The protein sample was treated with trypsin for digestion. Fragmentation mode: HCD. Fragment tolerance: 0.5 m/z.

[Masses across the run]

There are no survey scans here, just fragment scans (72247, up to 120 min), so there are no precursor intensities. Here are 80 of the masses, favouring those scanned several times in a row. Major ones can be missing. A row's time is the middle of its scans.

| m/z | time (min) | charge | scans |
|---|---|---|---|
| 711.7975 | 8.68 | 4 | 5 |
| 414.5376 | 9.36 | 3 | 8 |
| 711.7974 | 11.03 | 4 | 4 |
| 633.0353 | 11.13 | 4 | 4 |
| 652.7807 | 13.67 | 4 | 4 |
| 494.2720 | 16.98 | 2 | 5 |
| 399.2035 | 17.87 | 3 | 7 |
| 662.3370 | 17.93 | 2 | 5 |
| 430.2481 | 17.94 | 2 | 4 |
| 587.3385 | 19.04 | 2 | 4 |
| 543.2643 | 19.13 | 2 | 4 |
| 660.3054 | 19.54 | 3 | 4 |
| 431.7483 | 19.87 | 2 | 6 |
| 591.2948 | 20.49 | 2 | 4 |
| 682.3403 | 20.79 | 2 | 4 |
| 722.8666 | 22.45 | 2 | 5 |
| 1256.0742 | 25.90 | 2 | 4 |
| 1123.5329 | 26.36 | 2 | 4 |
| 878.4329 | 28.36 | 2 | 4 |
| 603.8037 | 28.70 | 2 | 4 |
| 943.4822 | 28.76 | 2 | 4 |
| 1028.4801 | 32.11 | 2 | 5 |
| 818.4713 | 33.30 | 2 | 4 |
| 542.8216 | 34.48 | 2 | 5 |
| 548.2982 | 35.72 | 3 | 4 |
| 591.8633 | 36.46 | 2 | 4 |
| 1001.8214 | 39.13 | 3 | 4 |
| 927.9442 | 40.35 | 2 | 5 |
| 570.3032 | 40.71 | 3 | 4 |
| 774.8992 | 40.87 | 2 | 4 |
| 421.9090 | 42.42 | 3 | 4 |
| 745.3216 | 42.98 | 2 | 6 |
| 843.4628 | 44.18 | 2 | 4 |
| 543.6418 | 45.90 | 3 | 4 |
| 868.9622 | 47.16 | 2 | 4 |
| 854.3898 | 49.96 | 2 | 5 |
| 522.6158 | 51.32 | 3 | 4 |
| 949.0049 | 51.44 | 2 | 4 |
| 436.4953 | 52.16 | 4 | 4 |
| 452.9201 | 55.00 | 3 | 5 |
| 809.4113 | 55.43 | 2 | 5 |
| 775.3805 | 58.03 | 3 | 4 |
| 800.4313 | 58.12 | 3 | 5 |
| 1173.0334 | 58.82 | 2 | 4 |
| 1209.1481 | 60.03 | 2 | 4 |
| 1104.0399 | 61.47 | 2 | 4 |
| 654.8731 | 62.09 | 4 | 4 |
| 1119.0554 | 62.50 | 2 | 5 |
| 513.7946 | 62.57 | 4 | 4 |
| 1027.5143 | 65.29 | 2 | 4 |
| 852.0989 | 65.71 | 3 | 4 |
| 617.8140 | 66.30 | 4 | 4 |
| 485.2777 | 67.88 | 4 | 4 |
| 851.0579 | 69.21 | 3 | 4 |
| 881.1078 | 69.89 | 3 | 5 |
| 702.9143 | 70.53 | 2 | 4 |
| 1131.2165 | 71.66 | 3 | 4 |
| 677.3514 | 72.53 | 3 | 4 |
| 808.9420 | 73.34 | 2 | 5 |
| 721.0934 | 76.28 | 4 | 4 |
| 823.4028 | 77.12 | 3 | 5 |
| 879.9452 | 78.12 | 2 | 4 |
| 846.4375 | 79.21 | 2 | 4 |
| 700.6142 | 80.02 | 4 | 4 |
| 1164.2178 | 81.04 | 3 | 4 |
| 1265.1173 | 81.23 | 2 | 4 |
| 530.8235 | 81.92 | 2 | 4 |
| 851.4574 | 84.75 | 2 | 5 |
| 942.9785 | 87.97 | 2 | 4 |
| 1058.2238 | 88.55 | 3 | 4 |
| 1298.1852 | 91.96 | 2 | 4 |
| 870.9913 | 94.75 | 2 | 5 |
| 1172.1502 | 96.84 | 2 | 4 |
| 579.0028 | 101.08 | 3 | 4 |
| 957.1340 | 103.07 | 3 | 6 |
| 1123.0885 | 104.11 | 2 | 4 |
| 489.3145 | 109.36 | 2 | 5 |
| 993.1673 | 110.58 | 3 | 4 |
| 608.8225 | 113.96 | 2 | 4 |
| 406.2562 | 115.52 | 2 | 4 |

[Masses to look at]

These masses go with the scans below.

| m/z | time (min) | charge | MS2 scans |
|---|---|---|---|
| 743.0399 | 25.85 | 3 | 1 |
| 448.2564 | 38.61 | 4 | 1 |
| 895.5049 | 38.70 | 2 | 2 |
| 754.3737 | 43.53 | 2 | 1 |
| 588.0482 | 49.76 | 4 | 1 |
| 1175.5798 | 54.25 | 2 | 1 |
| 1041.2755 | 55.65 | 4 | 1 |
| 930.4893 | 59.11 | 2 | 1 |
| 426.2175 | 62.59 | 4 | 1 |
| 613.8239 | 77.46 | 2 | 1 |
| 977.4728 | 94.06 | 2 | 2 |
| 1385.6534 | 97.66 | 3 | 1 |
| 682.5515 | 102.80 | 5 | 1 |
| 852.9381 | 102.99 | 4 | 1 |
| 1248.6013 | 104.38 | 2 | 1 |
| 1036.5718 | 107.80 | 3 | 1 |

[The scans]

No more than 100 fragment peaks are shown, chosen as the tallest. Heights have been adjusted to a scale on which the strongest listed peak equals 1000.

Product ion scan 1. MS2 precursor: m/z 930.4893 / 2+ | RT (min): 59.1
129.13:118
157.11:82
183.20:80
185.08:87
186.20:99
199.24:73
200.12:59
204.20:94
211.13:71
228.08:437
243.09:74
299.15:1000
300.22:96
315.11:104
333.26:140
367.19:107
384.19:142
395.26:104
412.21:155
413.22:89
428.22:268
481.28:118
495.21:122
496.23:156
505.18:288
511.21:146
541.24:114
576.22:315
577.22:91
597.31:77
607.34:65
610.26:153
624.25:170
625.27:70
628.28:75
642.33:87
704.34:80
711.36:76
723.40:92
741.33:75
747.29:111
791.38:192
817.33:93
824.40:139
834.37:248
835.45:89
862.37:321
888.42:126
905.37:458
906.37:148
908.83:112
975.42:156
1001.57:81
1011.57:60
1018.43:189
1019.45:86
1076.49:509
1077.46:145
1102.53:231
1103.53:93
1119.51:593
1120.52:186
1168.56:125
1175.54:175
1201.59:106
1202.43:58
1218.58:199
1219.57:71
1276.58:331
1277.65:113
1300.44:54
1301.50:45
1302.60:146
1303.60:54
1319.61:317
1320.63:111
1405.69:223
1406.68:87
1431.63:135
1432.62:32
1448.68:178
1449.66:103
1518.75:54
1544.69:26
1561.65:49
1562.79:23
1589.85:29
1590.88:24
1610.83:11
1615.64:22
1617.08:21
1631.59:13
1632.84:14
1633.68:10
Marked peaks:
204.20: y(2) +GK
333.26: y(3) +E
505.18: y(5) +GD
576.22: y(6) +A
747.29: y(7) +K(+43.01)
834.37: y(8) +S
905.37: y(9) +A
1018.43: y(10) +I
1119.51: y(11) +T
1218.58: y(12) +V
610.26: y(12)++
1319.61: y(13) +T
1448.68: y(14) +E
1561.65: y(15) +L
1632.84: y(16) +A
228.08: b(2) +IN
299.15: b(3) +A
412.21: b(4) +L
541.24: b(5) +E
642.33: b(6) +T
741.33: b(7) +V
129.13: y(1)-H2O
315.11: y(3)-H2O
817.33: y(8)-NH3
1102.53: y(11)-NH3
1201.59: y(12)-NH3
1302.60: y(13)-NH3
1431.63: y(14)-NH3
1544.69: y(15)-NH3
1615.64: y(16)-NH3
211.13: b(2)-NH3
395.26: b(4)-NH3
624.25: b(6)-H2O
723.40: b(7)-H2O
824.40: b(8)-H2O
384.19: a(4)
577.22: y(6) isotope
835.45: y(8) isotope
906.37: y(9) isotope
1019.45: y(10) isotope
1103.53: y(11)-NH3 isotope
1120.52: y(11) isotope
1202.43: y(12)-NH3 isotope
1219.57: y(12) isotope
1303.60: y(13)-NH3 isotope
1320.63: y(13) isotope
1432.62: y(14)-NH3 isotope
1449.66: y(14) isotope
1562.79: y(15) isotope
1633.68: y(16) isotope
Possible sequences:
1. INALETVTIASK(+43.01)AGDEGK (confidence 0.90)

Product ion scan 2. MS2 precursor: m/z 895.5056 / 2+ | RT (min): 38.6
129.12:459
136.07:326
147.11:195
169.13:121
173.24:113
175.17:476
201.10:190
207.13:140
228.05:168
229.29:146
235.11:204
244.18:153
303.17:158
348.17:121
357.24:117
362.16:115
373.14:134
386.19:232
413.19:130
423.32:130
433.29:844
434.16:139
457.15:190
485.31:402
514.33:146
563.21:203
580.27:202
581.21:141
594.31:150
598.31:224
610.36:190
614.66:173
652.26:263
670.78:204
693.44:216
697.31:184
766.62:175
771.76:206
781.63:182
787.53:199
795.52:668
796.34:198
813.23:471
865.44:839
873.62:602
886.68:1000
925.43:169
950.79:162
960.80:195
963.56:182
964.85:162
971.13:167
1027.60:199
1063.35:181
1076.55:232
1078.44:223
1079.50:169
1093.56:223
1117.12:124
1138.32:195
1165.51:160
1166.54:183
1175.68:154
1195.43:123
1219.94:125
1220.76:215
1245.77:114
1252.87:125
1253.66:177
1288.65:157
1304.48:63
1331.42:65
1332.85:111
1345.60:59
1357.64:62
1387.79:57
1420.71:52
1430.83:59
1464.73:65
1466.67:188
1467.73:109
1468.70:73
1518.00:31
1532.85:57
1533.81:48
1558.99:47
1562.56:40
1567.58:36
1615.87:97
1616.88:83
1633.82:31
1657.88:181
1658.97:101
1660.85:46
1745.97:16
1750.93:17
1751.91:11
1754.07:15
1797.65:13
Marked peaks:
175.17: y(1) +R
652.26: y(6)
865.44: y(8) +GR
433.29: y(8)++
1093.56: y(10) +LD
1532.85: y(14)
795.52: y(15)++ +G
201.10: b(2) +AE
386.19: b(4) +GQ
485.31: b(5) +V
598.31: b(6) +L
697.31: b(7) +V
925.43: b(9) +LD
1332.85: b(13)
1558.99: b(15) +LL
1615.87: b(16) +G
963.56: y(9)-NH3
1076.55: y(10)-NH3
1175.68: y(11)-NH3
1288.65: y(12)-NH3
1387.79: y(13)-NH3
580.27: b(6)-H2O
173.24: a(2)
457.15: a(5)
886.68: precursor-H2O++
1533.81: y(14) isotope
1616.88: b(16) isotope
Possible sequences:
1. AEGQVLVLDGRGHLLGR (confidence 0.99)

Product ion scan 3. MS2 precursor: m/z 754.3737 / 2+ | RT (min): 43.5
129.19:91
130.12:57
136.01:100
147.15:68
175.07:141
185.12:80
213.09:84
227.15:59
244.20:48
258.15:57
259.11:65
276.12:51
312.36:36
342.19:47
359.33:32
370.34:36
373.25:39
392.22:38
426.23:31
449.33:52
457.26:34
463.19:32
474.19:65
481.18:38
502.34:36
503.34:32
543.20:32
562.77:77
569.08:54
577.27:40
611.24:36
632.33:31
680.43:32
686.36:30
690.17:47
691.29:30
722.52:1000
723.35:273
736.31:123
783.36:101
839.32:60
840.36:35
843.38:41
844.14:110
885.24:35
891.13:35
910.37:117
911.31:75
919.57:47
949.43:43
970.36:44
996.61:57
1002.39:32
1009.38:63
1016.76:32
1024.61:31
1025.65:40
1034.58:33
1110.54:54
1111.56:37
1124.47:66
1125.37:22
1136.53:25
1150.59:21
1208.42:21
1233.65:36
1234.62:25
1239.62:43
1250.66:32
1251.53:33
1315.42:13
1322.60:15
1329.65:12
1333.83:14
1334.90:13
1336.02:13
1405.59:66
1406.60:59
Marked peaks:
175.07: y(1) +R
722.52: y(6)
1034.58: y(9) +LQA
244.20: b(2) +SR
359.33: b(3) +D
227.15: b(2)-NH3
342.19: b(3)-NH3
457.26: b(4)-NH3
723.35: y(6) isotope
Possible sequences:
1. SRDDLQAVMAM(+15.99)VR (confidence 0.50)
2. SRDDLQAVM(+15.99)AMVR (confidence 0.40)
The fragments leave the site open.

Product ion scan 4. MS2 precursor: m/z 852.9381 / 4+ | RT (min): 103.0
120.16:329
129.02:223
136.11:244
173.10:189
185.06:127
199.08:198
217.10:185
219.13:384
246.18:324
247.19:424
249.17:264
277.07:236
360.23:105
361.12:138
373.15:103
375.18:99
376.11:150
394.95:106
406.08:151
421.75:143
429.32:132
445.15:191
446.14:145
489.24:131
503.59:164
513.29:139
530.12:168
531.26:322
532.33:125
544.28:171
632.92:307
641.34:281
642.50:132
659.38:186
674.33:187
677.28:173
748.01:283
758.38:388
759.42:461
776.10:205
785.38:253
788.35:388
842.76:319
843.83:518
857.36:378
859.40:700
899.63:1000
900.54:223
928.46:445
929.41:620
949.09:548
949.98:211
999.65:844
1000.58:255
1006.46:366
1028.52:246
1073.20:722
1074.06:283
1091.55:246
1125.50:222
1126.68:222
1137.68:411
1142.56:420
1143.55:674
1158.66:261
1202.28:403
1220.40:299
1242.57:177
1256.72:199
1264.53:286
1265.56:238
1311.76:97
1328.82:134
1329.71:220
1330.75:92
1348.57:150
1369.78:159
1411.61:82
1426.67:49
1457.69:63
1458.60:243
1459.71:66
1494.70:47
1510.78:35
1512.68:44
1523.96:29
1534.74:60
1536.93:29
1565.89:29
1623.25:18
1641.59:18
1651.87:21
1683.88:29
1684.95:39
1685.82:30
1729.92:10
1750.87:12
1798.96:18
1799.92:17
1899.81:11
Marked peaks:
246.18: y(2) +VK
375.18: y(3) +E
674.33: y(5) +LW
1125.50: y(9)
1256.72: y(10) +M
1369.78: y(11) +I
1684.95: y(14) +DTV
842.76: y(14)++
899.63: y(15)++ +L
949.09: y(16)++ +V
999.65: y(17)++ +T
1073.20: y(18)++ +F
1137.68: y(19)++ +E
1202.28: y(20)++ +E
513.29: b(4)
641.34: b(5) +Q
788.35: b(6) +F
394.95: b(6)++
859.40: b(7) +A
1006.46: b(8) +F
503.59: b(8)++
1264.53: b(10) +EE
632.92: b(10)++
1411.61: b(11) +F
1512.68: b(12) +T
1142.56: b(19)++
129.02: y(1)-H2O
544.28: y(4)-NH3
1494.70: b(12)-H2O
785.38: y(6)-H2O or y(13)++
120.16: immonium F
642.50: b(5) isotope
1265.56: b(10) isotope
1685.82: y(14) isotope
Possible sequences:
1. LRQDQFAFEEFTVLDTVIMGHKELWEVK (confidence 0.99)

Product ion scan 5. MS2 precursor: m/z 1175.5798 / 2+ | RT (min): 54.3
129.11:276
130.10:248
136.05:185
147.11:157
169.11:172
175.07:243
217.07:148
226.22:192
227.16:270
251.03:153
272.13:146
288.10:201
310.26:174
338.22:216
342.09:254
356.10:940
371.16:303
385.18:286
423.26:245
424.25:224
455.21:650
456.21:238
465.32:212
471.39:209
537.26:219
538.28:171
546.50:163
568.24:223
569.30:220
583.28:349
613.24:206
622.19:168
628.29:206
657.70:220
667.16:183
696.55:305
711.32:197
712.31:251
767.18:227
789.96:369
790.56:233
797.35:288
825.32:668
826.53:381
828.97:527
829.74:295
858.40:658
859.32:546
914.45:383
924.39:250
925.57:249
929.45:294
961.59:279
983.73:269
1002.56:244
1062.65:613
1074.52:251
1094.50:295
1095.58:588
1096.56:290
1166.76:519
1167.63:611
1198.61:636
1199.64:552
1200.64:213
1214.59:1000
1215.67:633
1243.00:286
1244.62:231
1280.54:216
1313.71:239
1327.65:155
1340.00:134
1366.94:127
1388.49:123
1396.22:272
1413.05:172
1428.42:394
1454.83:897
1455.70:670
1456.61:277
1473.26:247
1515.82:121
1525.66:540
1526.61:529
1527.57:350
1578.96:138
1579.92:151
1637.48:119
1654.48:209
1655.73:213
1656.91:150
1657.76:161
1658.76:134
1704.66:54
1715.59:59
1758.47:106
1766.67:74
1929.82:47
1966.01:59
Marked peaks:
147.11: y(1) +K
423.26: y(3) +LY
667.16: y(5) +ED
825.32: y(7) +SA
924.39: y(8) +V
1198.61: y(10) +HH
1428.42: y(12) +DN(+0.98)
1525.66: y(13) +P
1062.65: y(18)++
227.16: b(2) +IL
356.10: b(3) +E
455.21: b(4) +V
568.24: b(5) +L
696.55: b(6) +Q
129.11: y(1)-H2O
338.22: b(3)-H2O
797.35: a(7)
1655.73: a(15)
1166.76: precursor-H2O++
136.05: immonium Y
456.21: b(4) isotope
1199.64: y(10) isotope
1526.61: y(13) isotope
Possible sequences:
1. ILEVLQEPDN(+0.98)HHVSAEDLYK (confidence 0.40)

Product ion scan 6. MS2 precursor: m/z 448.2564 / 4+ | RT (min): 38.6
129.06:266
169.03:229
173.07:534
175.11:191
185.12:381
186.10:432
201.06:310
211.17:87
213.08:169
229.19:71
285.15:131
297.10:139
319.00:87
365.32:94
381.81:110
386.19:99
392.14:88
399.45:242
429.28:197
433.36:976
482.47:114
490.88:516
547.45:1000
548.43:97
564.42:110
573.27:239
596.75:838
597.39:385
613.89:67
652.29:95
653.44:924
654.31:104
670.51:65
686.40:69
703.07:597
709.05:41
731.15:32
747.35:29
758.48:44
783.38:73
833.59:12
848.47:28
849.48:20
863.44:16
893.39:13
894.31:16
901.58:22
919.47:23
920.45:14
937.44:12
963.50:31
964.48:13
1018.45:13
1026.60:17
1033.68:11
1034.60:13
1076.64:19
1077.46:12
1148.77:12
Same neutral mass as scan 2, in a different charge state and at about the same time. The peaks in common include that scan's b(2), b(4), y(1), y(6) and y(8)++.
Marked peaks:
175.11: y(1) +R
652.29: y(6)
433.36: y(8)++ +GR
490.88: y(9)++ +D
547.45: y(10)++ +L
365.32: y(10)+++
596.75: y(11)++ +V
653.44: y(12)++ +L
703.07: y(13)++ +V
201.06: b(2) +AE
386.19: b(4) +GQ
848.47: y(8)-NH3
963.50: y(9)-NH3
173.07: a(2)
Possible sequences:
1. AEGQVLVLDGRGHLLGR (confidence 0.99)

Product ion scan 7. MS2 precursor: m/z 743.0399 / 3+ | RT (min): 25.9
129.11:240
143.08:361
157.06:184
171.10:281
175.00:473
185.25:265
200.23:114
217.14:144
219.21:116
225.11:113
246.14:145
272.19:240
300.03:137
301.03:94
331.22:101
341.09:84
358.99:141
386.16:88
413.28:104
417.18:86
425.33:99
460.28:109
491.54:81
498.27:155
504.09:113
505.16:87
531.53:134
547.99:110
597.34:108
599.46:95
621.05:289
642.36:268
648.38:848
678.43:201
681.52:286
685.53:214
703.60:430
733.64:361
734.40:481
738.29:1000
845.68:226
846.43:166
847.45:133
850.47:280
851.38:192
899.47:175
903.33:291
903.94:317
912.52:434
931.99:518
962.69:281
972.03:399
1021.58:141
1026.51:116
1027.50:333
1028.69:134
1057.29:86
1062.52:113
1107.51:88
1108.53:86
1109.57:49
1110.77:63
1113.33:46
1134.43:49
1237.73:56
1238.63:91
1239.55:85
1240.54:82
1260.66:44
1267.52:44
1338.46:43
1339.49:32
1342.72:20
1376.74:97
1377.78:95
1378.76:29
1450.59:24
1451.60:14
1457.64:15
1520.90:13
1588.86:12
Marked peaks: nothing assigned
Possible sequences: no confident match

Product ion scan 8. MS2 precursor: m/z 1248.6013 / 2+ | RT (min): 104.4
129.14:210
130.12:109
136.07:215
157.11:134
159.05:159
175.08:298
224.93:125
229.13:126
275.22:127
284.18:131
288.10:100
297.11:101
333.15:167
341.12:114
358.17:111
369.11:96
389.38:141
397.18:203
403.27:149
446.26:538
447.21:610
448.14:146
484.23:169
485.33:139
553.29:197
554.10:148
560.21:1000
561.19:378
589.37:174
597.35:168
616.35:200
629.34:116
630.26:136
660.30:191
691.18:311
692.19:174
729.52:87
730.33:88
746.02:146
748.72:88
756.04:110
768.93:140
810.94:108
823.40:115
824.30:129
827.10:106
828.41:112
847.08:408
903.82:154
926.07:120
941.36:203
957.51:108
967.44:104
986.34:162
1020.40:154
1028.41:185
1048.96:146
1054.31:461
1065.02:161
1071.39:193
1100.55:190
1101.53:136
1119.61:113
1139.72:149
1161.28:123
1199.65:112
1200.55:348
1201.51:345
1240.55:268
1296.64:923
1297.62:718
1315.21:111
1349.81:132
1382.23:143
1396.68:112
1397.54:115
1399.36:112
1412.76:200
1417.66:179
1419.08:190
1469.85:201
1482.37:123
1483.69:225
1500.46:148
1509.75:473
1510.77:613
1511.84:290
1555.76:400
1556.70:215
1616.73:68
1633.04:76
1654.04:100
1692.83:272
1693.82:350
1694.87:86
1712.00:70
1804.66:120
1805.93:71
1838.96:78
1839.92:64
Marked peaks:
175.08: y(1) +R
446.26: y(4) +TAV
660.30: y(6) +VD
823.40: y(7) +Y
986.34: y(8) +Y
1100.55: y(9) +N
1199.65: y(10) +V
1296.64: y(11) +P
1555.76: y(14) +SGD
1692.83: y(15) +H
847.08: y(15)++
1805.93: y(16) +I
1054.31: y(19)++ +GLM
1161.28: y(21)++ +VD
275.22: b(2) +(+27.99)-FV
447.21: b(4) +DG
560.21: b(5) +L
691.18: b(6) +M
941.36: b(8) +IH
1028.41: b(9) +S
1200.55: b(11) +GD
1396.68: b(13) +PV
1510.77: b(14) +N
756.04: b(14)++
157.11: y(1)-H2O
136.07: immonium Y
448.14: b(4) isotope
561.19: b(5) isotope
692.19: b(6) isotope
1101.53: y(9) isotope
1397.54: b(13) isotope
1511.84: b(14) isotope
1556.70: y(14) isotope
1693.82: y(15) isotope
Possible sequences:
1. (+27.99)-FVDGLMIHSGDPVNYYVDTAVR (confidence 0.85)

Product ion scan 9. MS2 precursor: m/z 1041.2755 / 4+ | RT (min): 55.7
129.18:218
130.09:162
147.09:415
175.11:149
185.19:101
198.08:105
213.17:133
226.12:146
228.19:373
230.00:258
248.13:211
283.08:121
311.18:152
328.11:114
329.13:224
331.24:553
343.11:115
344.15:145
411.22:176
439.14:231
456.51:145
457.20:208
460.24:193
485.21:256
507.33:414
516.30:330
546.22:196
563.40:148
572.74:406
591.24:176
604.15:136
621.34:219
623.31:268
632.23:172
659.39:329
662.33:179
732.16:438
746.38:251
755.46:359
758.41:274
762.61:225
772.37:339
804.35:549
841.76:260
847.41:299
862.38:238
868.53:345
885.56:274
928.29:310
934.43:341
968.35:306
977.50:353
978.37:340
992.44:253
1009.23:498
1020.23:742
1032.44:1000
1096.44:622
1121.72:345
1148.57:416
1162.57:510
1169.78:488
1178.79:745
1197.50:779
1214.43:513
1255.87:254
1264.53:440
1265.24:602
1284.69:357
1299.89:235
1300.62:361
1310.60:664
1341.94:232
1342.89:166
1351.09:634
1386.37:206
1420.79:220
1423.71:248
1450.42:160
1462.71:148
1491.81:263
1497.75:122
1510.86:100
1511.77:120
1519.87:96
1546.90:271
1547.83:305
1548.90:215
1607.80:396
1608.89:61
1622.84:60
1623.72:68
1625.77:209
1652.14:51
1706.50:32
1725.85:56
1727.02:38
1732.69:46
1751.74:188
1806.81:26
Marked peaks:
175.11: y(1) +R
1299.89: y(11)
1725.85: y(15)
1121.72: y(20)++
1178.79: y(21)++ +N
1214.43: y(22)++ +A
1300.62: y(24)++ +AT
1351.09: y(25)++ +T
1386.37: y(26)++ +A
1450.42: y(27)++ +Q
1607.80: y(30)++ +TIT
746.38: b(7)
847.41: b(8) +T
1162.57: b(11) +TTI
1462.71: b(14) +TQA
732.16: b(14)++
868.53: b(17)++ +TAT
1806.81: b(18) +A
485.21: y(4)-NH3
1255.87: y(23)-H2O++
1491.81: y(28)-H2O++
129.18: a(1)
344.15: a(3)
632.23: b(12)++ or y(5)-NH3
1264.53: y(23)++ or y(36)+++
1727.02: y(15) isotope
Possible sequences:
1. RTNTSSVTTTITQATATANTANTENSPQALHNSQFLLTR (confidence 0.90)

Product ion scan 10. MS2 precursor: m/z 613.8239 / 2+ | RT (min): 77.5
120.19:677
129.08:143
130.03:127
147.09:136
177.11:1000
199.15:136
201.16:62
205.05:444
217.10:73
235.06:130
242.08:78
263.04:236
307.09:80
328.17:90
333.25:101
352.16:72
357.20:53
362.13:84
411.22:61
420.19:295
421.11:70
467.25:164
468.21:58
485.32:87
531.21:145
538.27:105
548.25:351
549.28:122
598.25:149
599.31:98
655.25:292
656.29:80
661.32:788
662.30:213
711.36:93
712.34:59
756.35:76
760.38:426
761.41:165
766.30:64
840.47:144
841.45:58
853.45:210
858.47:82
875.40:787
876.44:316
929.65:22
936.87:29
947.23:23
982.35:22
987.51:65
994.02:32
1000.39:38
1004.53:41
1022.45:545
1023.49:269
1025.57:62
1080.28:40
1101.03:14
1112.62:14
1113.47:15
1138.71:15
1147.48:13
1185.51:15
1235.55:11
Marked peaks:
147.09: y(1) +K
333.25: y(3) +SV
420.19: y(4) +S
548.25: y(5) +Q
661.32: y(6) +L
760.38: y(7) +V
875.40: y(8) +D
1022.45: y(9) +F
205.05: b(2) +GF
352.16: b(3) +F
467.25: b(4) +D
129.08: y(1)-H2O
531.21: y(5)-NH3
858.47: y(8)-NH3
1004.53: y(9)-H2O
177.11: a(2)
120.19: immonium F
421.11: y(4) isotope
468.21: b(4) isotope
549.28: y(5) isotope
662.30: y(6) isotope
761.41: y(7) isotope
876.44: y(8) isotope
1023.49: y(9) isotope
Possible sequences:
1. GFFDVLQSSVK (confidence 0.99)

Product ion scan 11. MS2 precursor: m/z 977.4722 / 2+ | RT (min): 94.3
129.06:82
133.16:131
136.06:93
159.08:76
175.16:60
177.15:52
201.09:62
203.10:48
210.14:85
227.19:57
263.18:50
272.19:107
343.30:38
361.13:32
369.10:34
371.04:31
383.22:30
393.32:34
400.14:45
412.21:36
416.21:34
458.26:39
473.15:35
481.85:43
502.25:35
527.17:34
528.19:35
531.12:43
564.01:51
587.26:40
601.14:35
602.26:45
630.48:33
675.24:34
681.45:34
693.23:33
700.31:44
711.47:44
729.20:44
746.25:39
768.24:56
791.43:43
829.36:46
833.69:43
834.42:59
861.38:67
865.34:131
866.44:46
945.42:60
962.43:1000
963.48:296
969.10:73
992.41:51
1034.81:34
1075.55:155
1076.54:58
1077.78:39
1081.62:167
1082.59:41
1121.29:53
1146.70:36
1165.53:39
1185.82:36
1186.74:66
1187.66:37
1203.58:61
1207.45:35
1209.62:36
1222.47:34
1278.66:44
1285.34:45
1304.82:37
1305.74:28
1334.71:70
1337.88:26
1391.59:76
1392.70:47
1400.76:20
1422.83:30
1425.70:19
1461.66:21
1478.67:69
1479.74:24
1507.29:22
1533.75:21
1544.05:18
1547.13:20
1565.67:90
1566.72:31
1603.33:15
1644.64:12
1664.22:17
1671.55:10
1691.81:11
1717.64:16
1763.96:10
Marked peaks: nothing assigned
Possible sequences: unassigned

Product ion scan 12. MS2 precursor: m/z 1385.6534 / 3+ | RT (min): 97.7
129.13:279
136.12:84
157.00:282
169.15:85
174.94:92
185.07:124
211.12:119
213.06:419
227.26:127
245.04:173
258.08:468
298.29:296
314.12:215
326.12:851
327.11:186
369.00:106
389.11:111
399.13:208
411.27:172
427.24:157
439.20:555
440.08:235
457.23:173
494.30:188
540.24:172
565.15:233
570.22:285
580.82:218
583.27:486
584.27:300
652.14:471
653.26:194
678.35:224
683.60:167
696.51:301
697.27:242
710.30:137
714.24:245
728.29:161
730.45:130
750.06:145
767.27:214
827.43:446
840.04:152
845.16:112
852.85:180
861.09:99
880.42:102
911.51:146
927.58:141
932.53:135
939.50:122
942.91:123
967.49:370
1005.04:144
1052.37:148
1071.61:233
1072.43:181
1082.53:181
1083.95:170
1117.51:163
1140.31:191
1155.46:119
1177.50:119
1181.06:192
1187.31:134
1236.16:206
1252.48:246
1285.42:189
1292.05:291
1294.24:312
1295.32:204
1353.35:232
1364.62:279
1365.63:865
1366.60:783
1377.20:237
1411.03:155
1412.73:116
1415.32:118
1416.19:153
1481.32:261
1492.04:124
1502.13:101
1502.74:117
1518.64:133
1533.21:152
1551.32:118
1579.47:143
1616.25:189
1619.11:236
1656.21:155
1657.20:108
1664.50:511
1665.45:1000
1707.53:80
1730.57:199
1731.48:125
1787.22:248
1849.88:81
Marked peaks:
652.14: y(6)
767.27: y(7) +D
880.42: y(8) +I
967.49: y(9) +S
1365.63: y(12) +PWD
1415.32: y(25)++
1664.50: y(30)++
157.00: b(2) +GV
258.08: b(3) +T
583.27: b(6) +PDI
696.51: b(7) +I
827.43: b(8) +M
1787.22: b(33)++
678.35: b(7)-H2O
129.13: a(2) or y(1)-H2O
1082.53: y(10) or b(11)
136.12: immonium Y
653.26: y(6) isotope
1366.60: y(12) isotope
Possible sequences:
1. GVTPDIIMPTGNEETETGEKFEDNALPWDSIDAATYVK selected as M+1 (confidence 0.40)
2. GVTPDIIMPTGN(+0.98)EETETGEKFEDNALPWDSIDAATYVK (confidence 0.20)
3. GVTPDIIMPTGNEETETGEKFEDN(+0.98)ALPWDSIDAATYVK (confidence 0.15)

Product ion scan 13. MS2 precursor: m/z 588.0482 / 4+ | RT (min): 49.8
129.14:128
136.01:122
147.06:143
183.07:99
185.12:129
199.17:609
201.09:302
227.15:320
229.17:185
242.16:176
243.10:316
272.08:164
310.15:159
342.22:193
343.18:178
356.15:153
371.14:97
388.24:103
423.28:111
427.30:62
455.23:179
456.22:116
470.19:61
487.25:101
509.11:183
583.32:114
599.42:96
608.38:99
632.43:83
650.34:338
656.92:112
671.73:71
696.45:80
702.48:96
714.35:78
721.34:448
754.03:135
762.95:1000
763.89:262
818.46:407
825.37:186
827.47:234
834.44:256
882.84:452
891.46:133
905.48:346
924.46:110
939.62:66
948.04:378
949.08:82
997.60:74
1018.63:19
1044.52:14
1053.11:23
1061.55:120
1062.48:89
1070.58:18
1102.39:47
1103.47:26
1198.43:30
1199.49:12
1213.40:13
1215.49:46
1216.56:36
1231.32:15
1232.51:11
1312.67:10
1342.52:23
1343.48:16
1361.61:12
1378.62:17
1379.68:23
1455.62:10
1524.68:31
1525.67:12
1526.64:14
Marked peaks:
147.06: y(1) +K
310.15: y(2) +Y
423.28: y(3) +L
825.37: y(7)
924.46: y(8) +V
1061.55: y(9) +H
1198.43: y(10) +H
1312.67: y(11) +N
656.92: y(11)++
714.35: y(12)++ +D
827.47: y(14)++ +EP
891.46: y(15)++ +Q
948.04: y(16)++ +L
632.43: y(16)+++
997.60: y(17)++ +V
227.15: b(2) +IL
356.15: b(3) +E
455.23: b(4) +V
696.45: b(6) +LQ
1102.39: b(19)++
129.14: y(1)-H2O
721.34: y(6)-NH3
818.46: y(14)-H2O++
1053.11: y(18)-H2O++
905.48: b(8)-NH3
199.17: a(2)
427.30: a(4)
509.11: y(13)+++ or b(13)+++
754.03: b(13)-H2O++ or y(13)-H2O++
762.95: y(13)++ or b(13)++
882.84: y(15)-H2O++ or y(15)-NH3++
136.01: immonium Y
1062.48: y(9) isotope
1199.49: y(10) isotope
Possible sequences:
1. ILEVLQEPDNHHVSAEDLYK (confidence 0.99)

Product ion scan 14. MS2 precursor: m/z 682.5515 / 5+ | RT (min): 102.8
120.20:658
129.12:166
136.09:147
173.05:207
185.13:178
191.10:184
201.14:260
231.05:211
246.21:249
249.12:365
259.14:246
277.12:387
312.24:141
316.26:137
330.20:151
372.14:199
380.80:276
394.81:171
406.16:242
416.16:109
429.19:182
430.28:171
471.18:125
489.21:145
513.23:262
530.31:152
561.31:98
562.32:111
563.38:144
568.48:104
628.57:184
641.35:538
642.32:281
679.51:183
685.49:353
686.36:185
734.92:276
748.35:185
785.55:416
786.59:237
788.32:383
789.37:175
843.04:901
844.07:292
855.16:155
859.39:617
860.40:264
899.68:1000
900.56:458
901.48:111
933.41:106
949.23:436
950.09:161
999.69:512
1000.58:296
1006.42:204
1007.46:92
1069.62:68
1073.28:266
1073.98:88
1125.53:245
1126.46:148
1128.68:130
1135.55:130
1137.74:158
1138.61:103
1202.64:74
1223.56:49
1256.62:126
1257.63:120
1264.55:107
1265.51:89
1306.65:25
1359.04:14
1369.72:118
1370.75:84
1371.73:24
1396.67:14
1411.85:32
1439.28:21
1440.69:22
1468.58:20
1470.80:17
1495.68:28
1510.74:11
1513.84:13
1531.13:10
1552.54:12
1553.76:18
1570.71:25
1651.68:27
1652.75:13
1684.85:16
Same neutral mass as scan 4, in a different charge state and at about the same time. The peaks in common include that scan's y(11), y(14), y(14)++, y(15)++, y(16)++, y(17)++, y(18)++ and y(19)++.
Marked peaks:
246.21: y(2) +VK
561.31: y(4) +WE
1125.53: y(9)
563.38: y(9)++
1256.62: y(10) +M
1369.72: y(11) +I
685.49: y(11)++
1468.58: y(12) +V
734.92: y(12)++
785.55: y(13)++ +T
1684.85: y(14) +D
843.04: y(14)++
562.32: y(14)+++
899.68: y(15)++ +L
949.23: y(16)++ +V
999.69: y(17)++ +T
1073.28: y(18)++ +F
1137.74: y(19)++ +E
1570.71: y(26)++
136.09: b(2)++ +LR
513.23: b(4) +QD
641.35: b(5) +Q
788.32: b(6) +F
394.81: b(6)++
859.39: b(7) +A
1006.42: b(8) +F
1135.55: b(9) +E
568.48: b(9)++
1264.55: b(10) +E
129.12: y(1)-H2O
1128.68: y(19)-H2O++
1440.69: y(24)-NH3++
1495.68: b(12)-NH3
120.20: immonium F
642.32: b(5) isotope
789.37: b(6) isotope
860.40: b(7) isotope
1007.46: b(8) isotope
1126.46: y(9) isotope
1257.63: y(10) isotope
1265.51: b(10) isotope
1370.75: y(11) isotope
Possible sequences:
1. LRQDQFAFEEFTVLDTVIMGHKELWEVK (confidence 0.99)

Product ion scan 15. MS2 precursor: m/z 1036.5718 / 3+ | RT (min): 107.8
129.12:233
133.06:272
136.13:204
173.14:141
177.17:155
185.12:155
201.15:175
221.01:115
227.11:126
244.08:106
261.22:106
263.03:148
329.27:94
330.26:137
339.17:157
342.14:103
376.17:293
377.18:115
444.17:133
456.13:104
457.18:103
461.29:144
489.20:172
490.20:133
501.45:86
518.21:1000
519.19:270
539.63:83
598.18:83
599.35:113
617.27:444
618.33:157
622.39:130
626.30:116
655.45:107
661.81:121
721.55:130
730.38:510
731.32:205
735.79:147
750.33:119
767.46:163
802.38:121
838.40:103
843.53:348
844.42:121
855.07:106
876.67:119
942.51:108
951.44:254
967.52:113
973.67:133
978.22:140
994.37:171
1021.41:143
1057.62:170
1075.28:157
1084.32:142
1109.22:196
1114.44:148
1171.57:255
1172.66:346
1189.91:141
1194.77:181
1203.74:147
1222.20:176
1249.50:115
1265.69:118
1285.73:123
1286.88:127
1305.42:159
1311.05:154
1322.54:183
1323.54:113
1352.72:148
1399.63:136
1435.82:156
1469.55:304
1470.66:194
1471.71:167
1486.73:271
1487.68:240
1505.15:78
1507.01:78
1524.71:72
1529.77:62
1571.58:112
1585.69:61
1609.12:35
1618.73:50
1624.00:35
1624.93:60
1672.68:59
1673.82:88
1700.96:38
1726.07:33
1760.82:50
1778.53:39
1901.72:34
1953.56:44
Marked peaks:
461.29: y(4)
518.21: y(5) +G
617.27: y(6) +V
730.38: y(7) +L
843.53: y(8) +I
942.51: y(9) +V
1057.62: y(10) +D
1171.57: y(11) +N
1399.63: y(13) +DI
1486.73: y(14) +S
1585.69: y(15) +V
1672.68: y(16) +S
201.15: b(2) +SI
330.26: b(3) +E
767.46: b(7)
838.40: b(8) +A
951.44: b(9) +L
1194.77: b(11) +QD
1265.69: b(12) +A
1322.54: b(13) +G
661.81: b(13)++
1435.82: b(14) +L
855.07: b(17)++ +SVS
1189.91: b(23)++
1352.72: b(27)++
444.17: y(4)-NH3
599.35: y(6)-H2O
750.33: b(7)-NH3
802.38: b(16)-H2O++
1286.88: b(25)-H2O++
173.14: a(2)
519.19: y(5) isotope
618.33: y(6) isotope
731.32: y(7) isotope
844.42: y(8) isotope
1323.54: b(13) isotope
1487.68: y(14) isotope
Possible sequences:
1. SIEPLKVALQDAGLSVSDINDVILVGGQTR (confidence 0.99)

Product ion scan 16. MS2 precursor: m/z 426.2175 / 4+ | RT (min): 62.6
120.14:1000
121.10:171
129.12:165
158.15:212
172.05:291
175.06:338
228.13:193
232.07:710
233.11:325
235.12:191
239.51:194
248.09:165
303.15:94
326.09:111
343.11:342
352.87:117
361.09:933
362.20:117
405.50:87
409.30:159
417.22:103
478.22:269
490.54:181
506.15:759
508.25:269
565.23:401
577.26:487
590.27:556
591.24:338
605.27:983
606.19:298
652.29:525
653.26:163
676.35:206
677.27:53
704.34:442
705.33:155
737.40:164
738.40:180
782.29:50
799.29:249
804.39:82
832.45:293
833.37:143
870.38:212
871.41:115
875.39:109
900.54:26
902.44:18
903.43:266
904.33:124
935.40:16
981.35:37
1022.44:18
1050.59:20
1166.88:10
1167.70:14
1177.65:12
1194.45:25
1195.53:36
Marked peaks:
175.06: y(1) +R
232.07: y(2) +G
361.09: y(3) +E
508.25: y(4) +F
565.23: y(5) +G
652.29: y(6) +S
799.29: y(7) +F
870.38: y(8) +A
343.11: b(2) +RW
172.05: b(2)++
506.15: b(3) +Y
605.27: b(4) +V
303.15: b(4)++
704.34: b(5) +V
352.87: b(5)++
832.45: b(6) +Q
417.22: b(6)++
903.43: b(7) +A
1050.59: b(8) +F
1194.45: b(10) +SG
782.29: y(7)-NH3
981.35: y(9)-NH3
326.09: b(2)-NH3
129.12: a(1)
478.22: a(3)
577.26: a(4)
676.35: a(5)
804.39: a(6)
120.14: immonium F
362.20: y(3) isotope
606.19: b(4) isotope
653.26: y(6) isotope
705.33: b(5) isotope
833.37: b(6) isotope
871.41: y(8) isotope
904.33: b(7) isotope
Possible sequences:
1. RWYVVQAFSGFEGR (confidence 0.99)

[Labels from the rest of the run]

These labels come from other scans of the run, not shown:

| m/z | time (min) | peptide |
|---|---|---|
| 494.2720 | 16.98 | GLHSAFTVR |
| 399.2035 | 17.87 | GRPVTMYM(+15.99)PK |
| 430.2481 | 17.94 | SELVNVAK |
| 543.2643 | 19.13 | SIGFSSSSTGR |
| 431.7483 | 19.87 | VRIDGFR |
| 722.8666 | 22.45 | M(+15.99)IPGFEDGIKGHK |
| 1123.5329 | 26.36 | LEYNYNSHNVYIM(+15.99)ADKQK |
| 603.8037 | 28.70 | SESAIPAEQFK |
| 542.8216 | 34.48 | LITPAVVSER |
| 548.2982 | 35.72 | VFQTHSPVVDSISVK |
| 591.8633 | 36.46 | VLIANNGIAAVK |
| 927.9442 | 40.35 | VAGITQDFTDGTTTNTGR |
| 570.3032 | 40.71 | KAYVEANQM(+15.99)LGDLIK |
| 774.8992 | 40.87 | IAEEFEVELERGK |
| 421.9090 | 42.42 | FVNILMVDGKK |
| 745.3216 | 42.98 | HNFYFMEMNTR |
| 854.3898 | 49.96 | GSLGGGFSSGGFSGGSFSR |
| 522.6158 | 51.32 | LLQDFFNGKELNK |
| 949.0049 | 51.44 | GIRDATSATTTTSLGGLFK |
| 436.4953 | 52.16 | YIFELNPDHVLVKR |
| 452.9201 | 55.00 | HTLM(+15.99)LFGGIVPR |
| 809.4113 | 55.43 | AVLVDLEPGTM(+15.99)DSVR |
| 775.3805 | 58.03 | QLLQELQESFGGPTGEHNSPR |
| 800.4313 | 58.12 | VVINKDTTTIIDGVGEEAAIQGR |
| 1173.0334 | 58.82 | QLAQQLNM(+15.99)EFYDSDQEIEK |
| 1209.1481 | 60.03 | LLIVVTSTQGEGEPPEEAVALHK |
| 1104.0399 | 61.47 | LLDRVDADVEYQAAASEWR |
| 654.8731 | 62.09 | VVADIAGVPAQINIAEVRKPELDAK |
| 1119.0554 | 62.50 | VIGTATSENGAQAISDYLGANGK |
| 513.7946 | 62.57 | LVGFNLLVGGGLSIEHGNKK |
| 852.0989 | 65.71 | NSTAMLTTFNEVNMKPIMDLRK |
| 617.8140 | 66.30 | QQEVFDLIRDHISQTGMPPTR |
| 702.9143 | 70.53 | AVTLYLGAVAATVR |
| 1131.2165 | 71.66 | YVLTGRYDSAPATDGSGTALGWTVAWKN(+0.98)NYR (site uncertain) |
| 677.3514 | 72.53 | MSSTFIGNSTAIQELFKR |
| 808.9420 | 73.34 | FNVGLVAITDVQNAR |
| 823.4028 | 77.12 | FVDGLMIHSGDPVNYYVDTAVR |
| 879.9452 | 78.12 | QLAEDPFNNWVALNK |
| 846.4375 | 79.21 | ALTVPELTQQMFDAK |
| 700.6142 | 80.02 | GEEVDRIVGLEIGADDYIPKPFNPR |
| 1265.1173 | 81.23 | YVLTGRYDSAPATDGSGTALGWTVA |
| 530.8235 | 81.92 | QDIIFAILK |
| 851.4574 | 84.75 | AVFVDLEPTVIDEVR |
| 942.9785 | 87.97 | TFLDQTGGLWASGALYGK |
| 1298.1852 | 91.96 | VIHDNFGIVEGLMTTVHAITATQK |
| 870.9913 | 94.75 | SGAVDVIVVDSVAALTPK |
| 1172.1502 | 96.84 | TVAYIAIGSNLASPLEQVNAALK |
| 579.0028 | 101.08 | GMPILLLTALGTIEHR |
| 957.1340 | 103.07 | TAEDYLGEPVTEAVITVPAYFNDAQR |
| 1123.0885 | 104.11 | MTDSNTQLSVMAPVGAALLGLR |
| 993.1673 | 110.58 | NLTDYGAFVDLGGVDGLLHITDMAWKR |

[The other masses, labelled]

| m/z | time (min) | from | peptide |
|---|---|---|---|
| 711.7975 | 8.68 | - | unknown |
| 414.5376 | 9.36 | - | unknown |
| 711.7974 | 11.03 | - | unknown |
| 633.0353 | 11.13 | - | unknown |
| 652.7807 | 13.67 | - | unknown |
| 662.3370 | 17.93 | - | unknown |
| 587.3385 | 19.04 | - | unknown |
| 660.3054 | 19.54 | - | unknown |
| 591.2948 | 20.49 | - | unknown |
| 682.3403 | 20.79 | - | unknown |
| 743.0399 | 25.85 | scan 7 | unknown |
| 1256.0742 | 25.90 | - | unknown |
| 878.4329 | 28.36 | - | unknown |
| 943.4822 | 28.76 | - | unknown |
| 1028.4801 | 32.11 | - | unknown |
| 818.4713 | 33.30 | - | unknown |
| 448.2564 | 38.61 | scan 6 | AEGQVLVLDGRGHLLGR |
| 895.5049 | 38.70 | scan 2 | AEGQVLVLDGRGHLLGR |
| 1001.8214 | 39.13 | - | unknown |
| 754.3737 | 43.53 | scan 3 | SRDDLQAVMAM(+15.99)VR (site uncertain) |
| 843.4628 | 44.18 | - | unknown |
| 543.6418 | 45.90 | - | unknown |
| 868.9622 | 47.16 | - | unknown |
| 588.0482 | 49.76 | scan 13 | ILEVLQEPDNHHVSAEDLYK |
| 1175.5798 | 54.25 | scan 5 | ILEVLQEPDN(+0.98)HHVSAEDLYK (only a guess) |
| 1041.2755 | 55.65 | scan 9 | RTNTSSVTTTITQATATANTANTENSPQALHNSQFLLTR |
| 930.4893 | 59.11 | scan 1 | INALETVTIASK(+43.01)AGDEGK |
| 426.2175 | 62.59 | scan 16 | RWYVVQAFSGFEGR |
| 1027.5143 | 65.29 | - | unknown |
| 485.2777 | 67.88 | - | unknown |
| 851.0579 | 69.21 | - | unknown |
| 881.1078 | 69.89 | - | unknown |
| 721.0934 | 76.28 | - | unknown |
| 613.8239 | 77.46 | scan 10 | GFFDVLQSSVK |
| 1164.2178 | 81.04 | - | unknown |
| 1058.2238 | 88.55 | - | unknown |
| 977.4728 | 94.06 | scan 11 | unknown |
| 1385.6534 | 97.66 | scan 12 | GVTPDIIMPTGNEETETGEKFEDNALPWDSIDAATYVK selected as M+1 (only a guess) |
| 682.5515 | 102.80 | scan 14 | LRQDQFAFEEFTVLDTVIMGHKELWEVK |
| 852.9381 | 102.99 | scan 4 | LRQDQFAFEEFTVLDTVIMGHKELWEVK |
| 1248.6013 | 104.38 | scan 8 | (+27.99)-FVDGLMIHSGDPVNYYVDTAVR |
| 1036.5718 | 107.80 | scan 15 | SIEPLKVALQDAGLSVSDINDVILVGGQTR |
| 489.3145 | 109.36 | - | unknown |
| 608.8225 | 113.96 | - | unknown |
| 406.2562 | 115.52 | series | probably an ethoxylated polymer, one of a series with steps of C2H4O |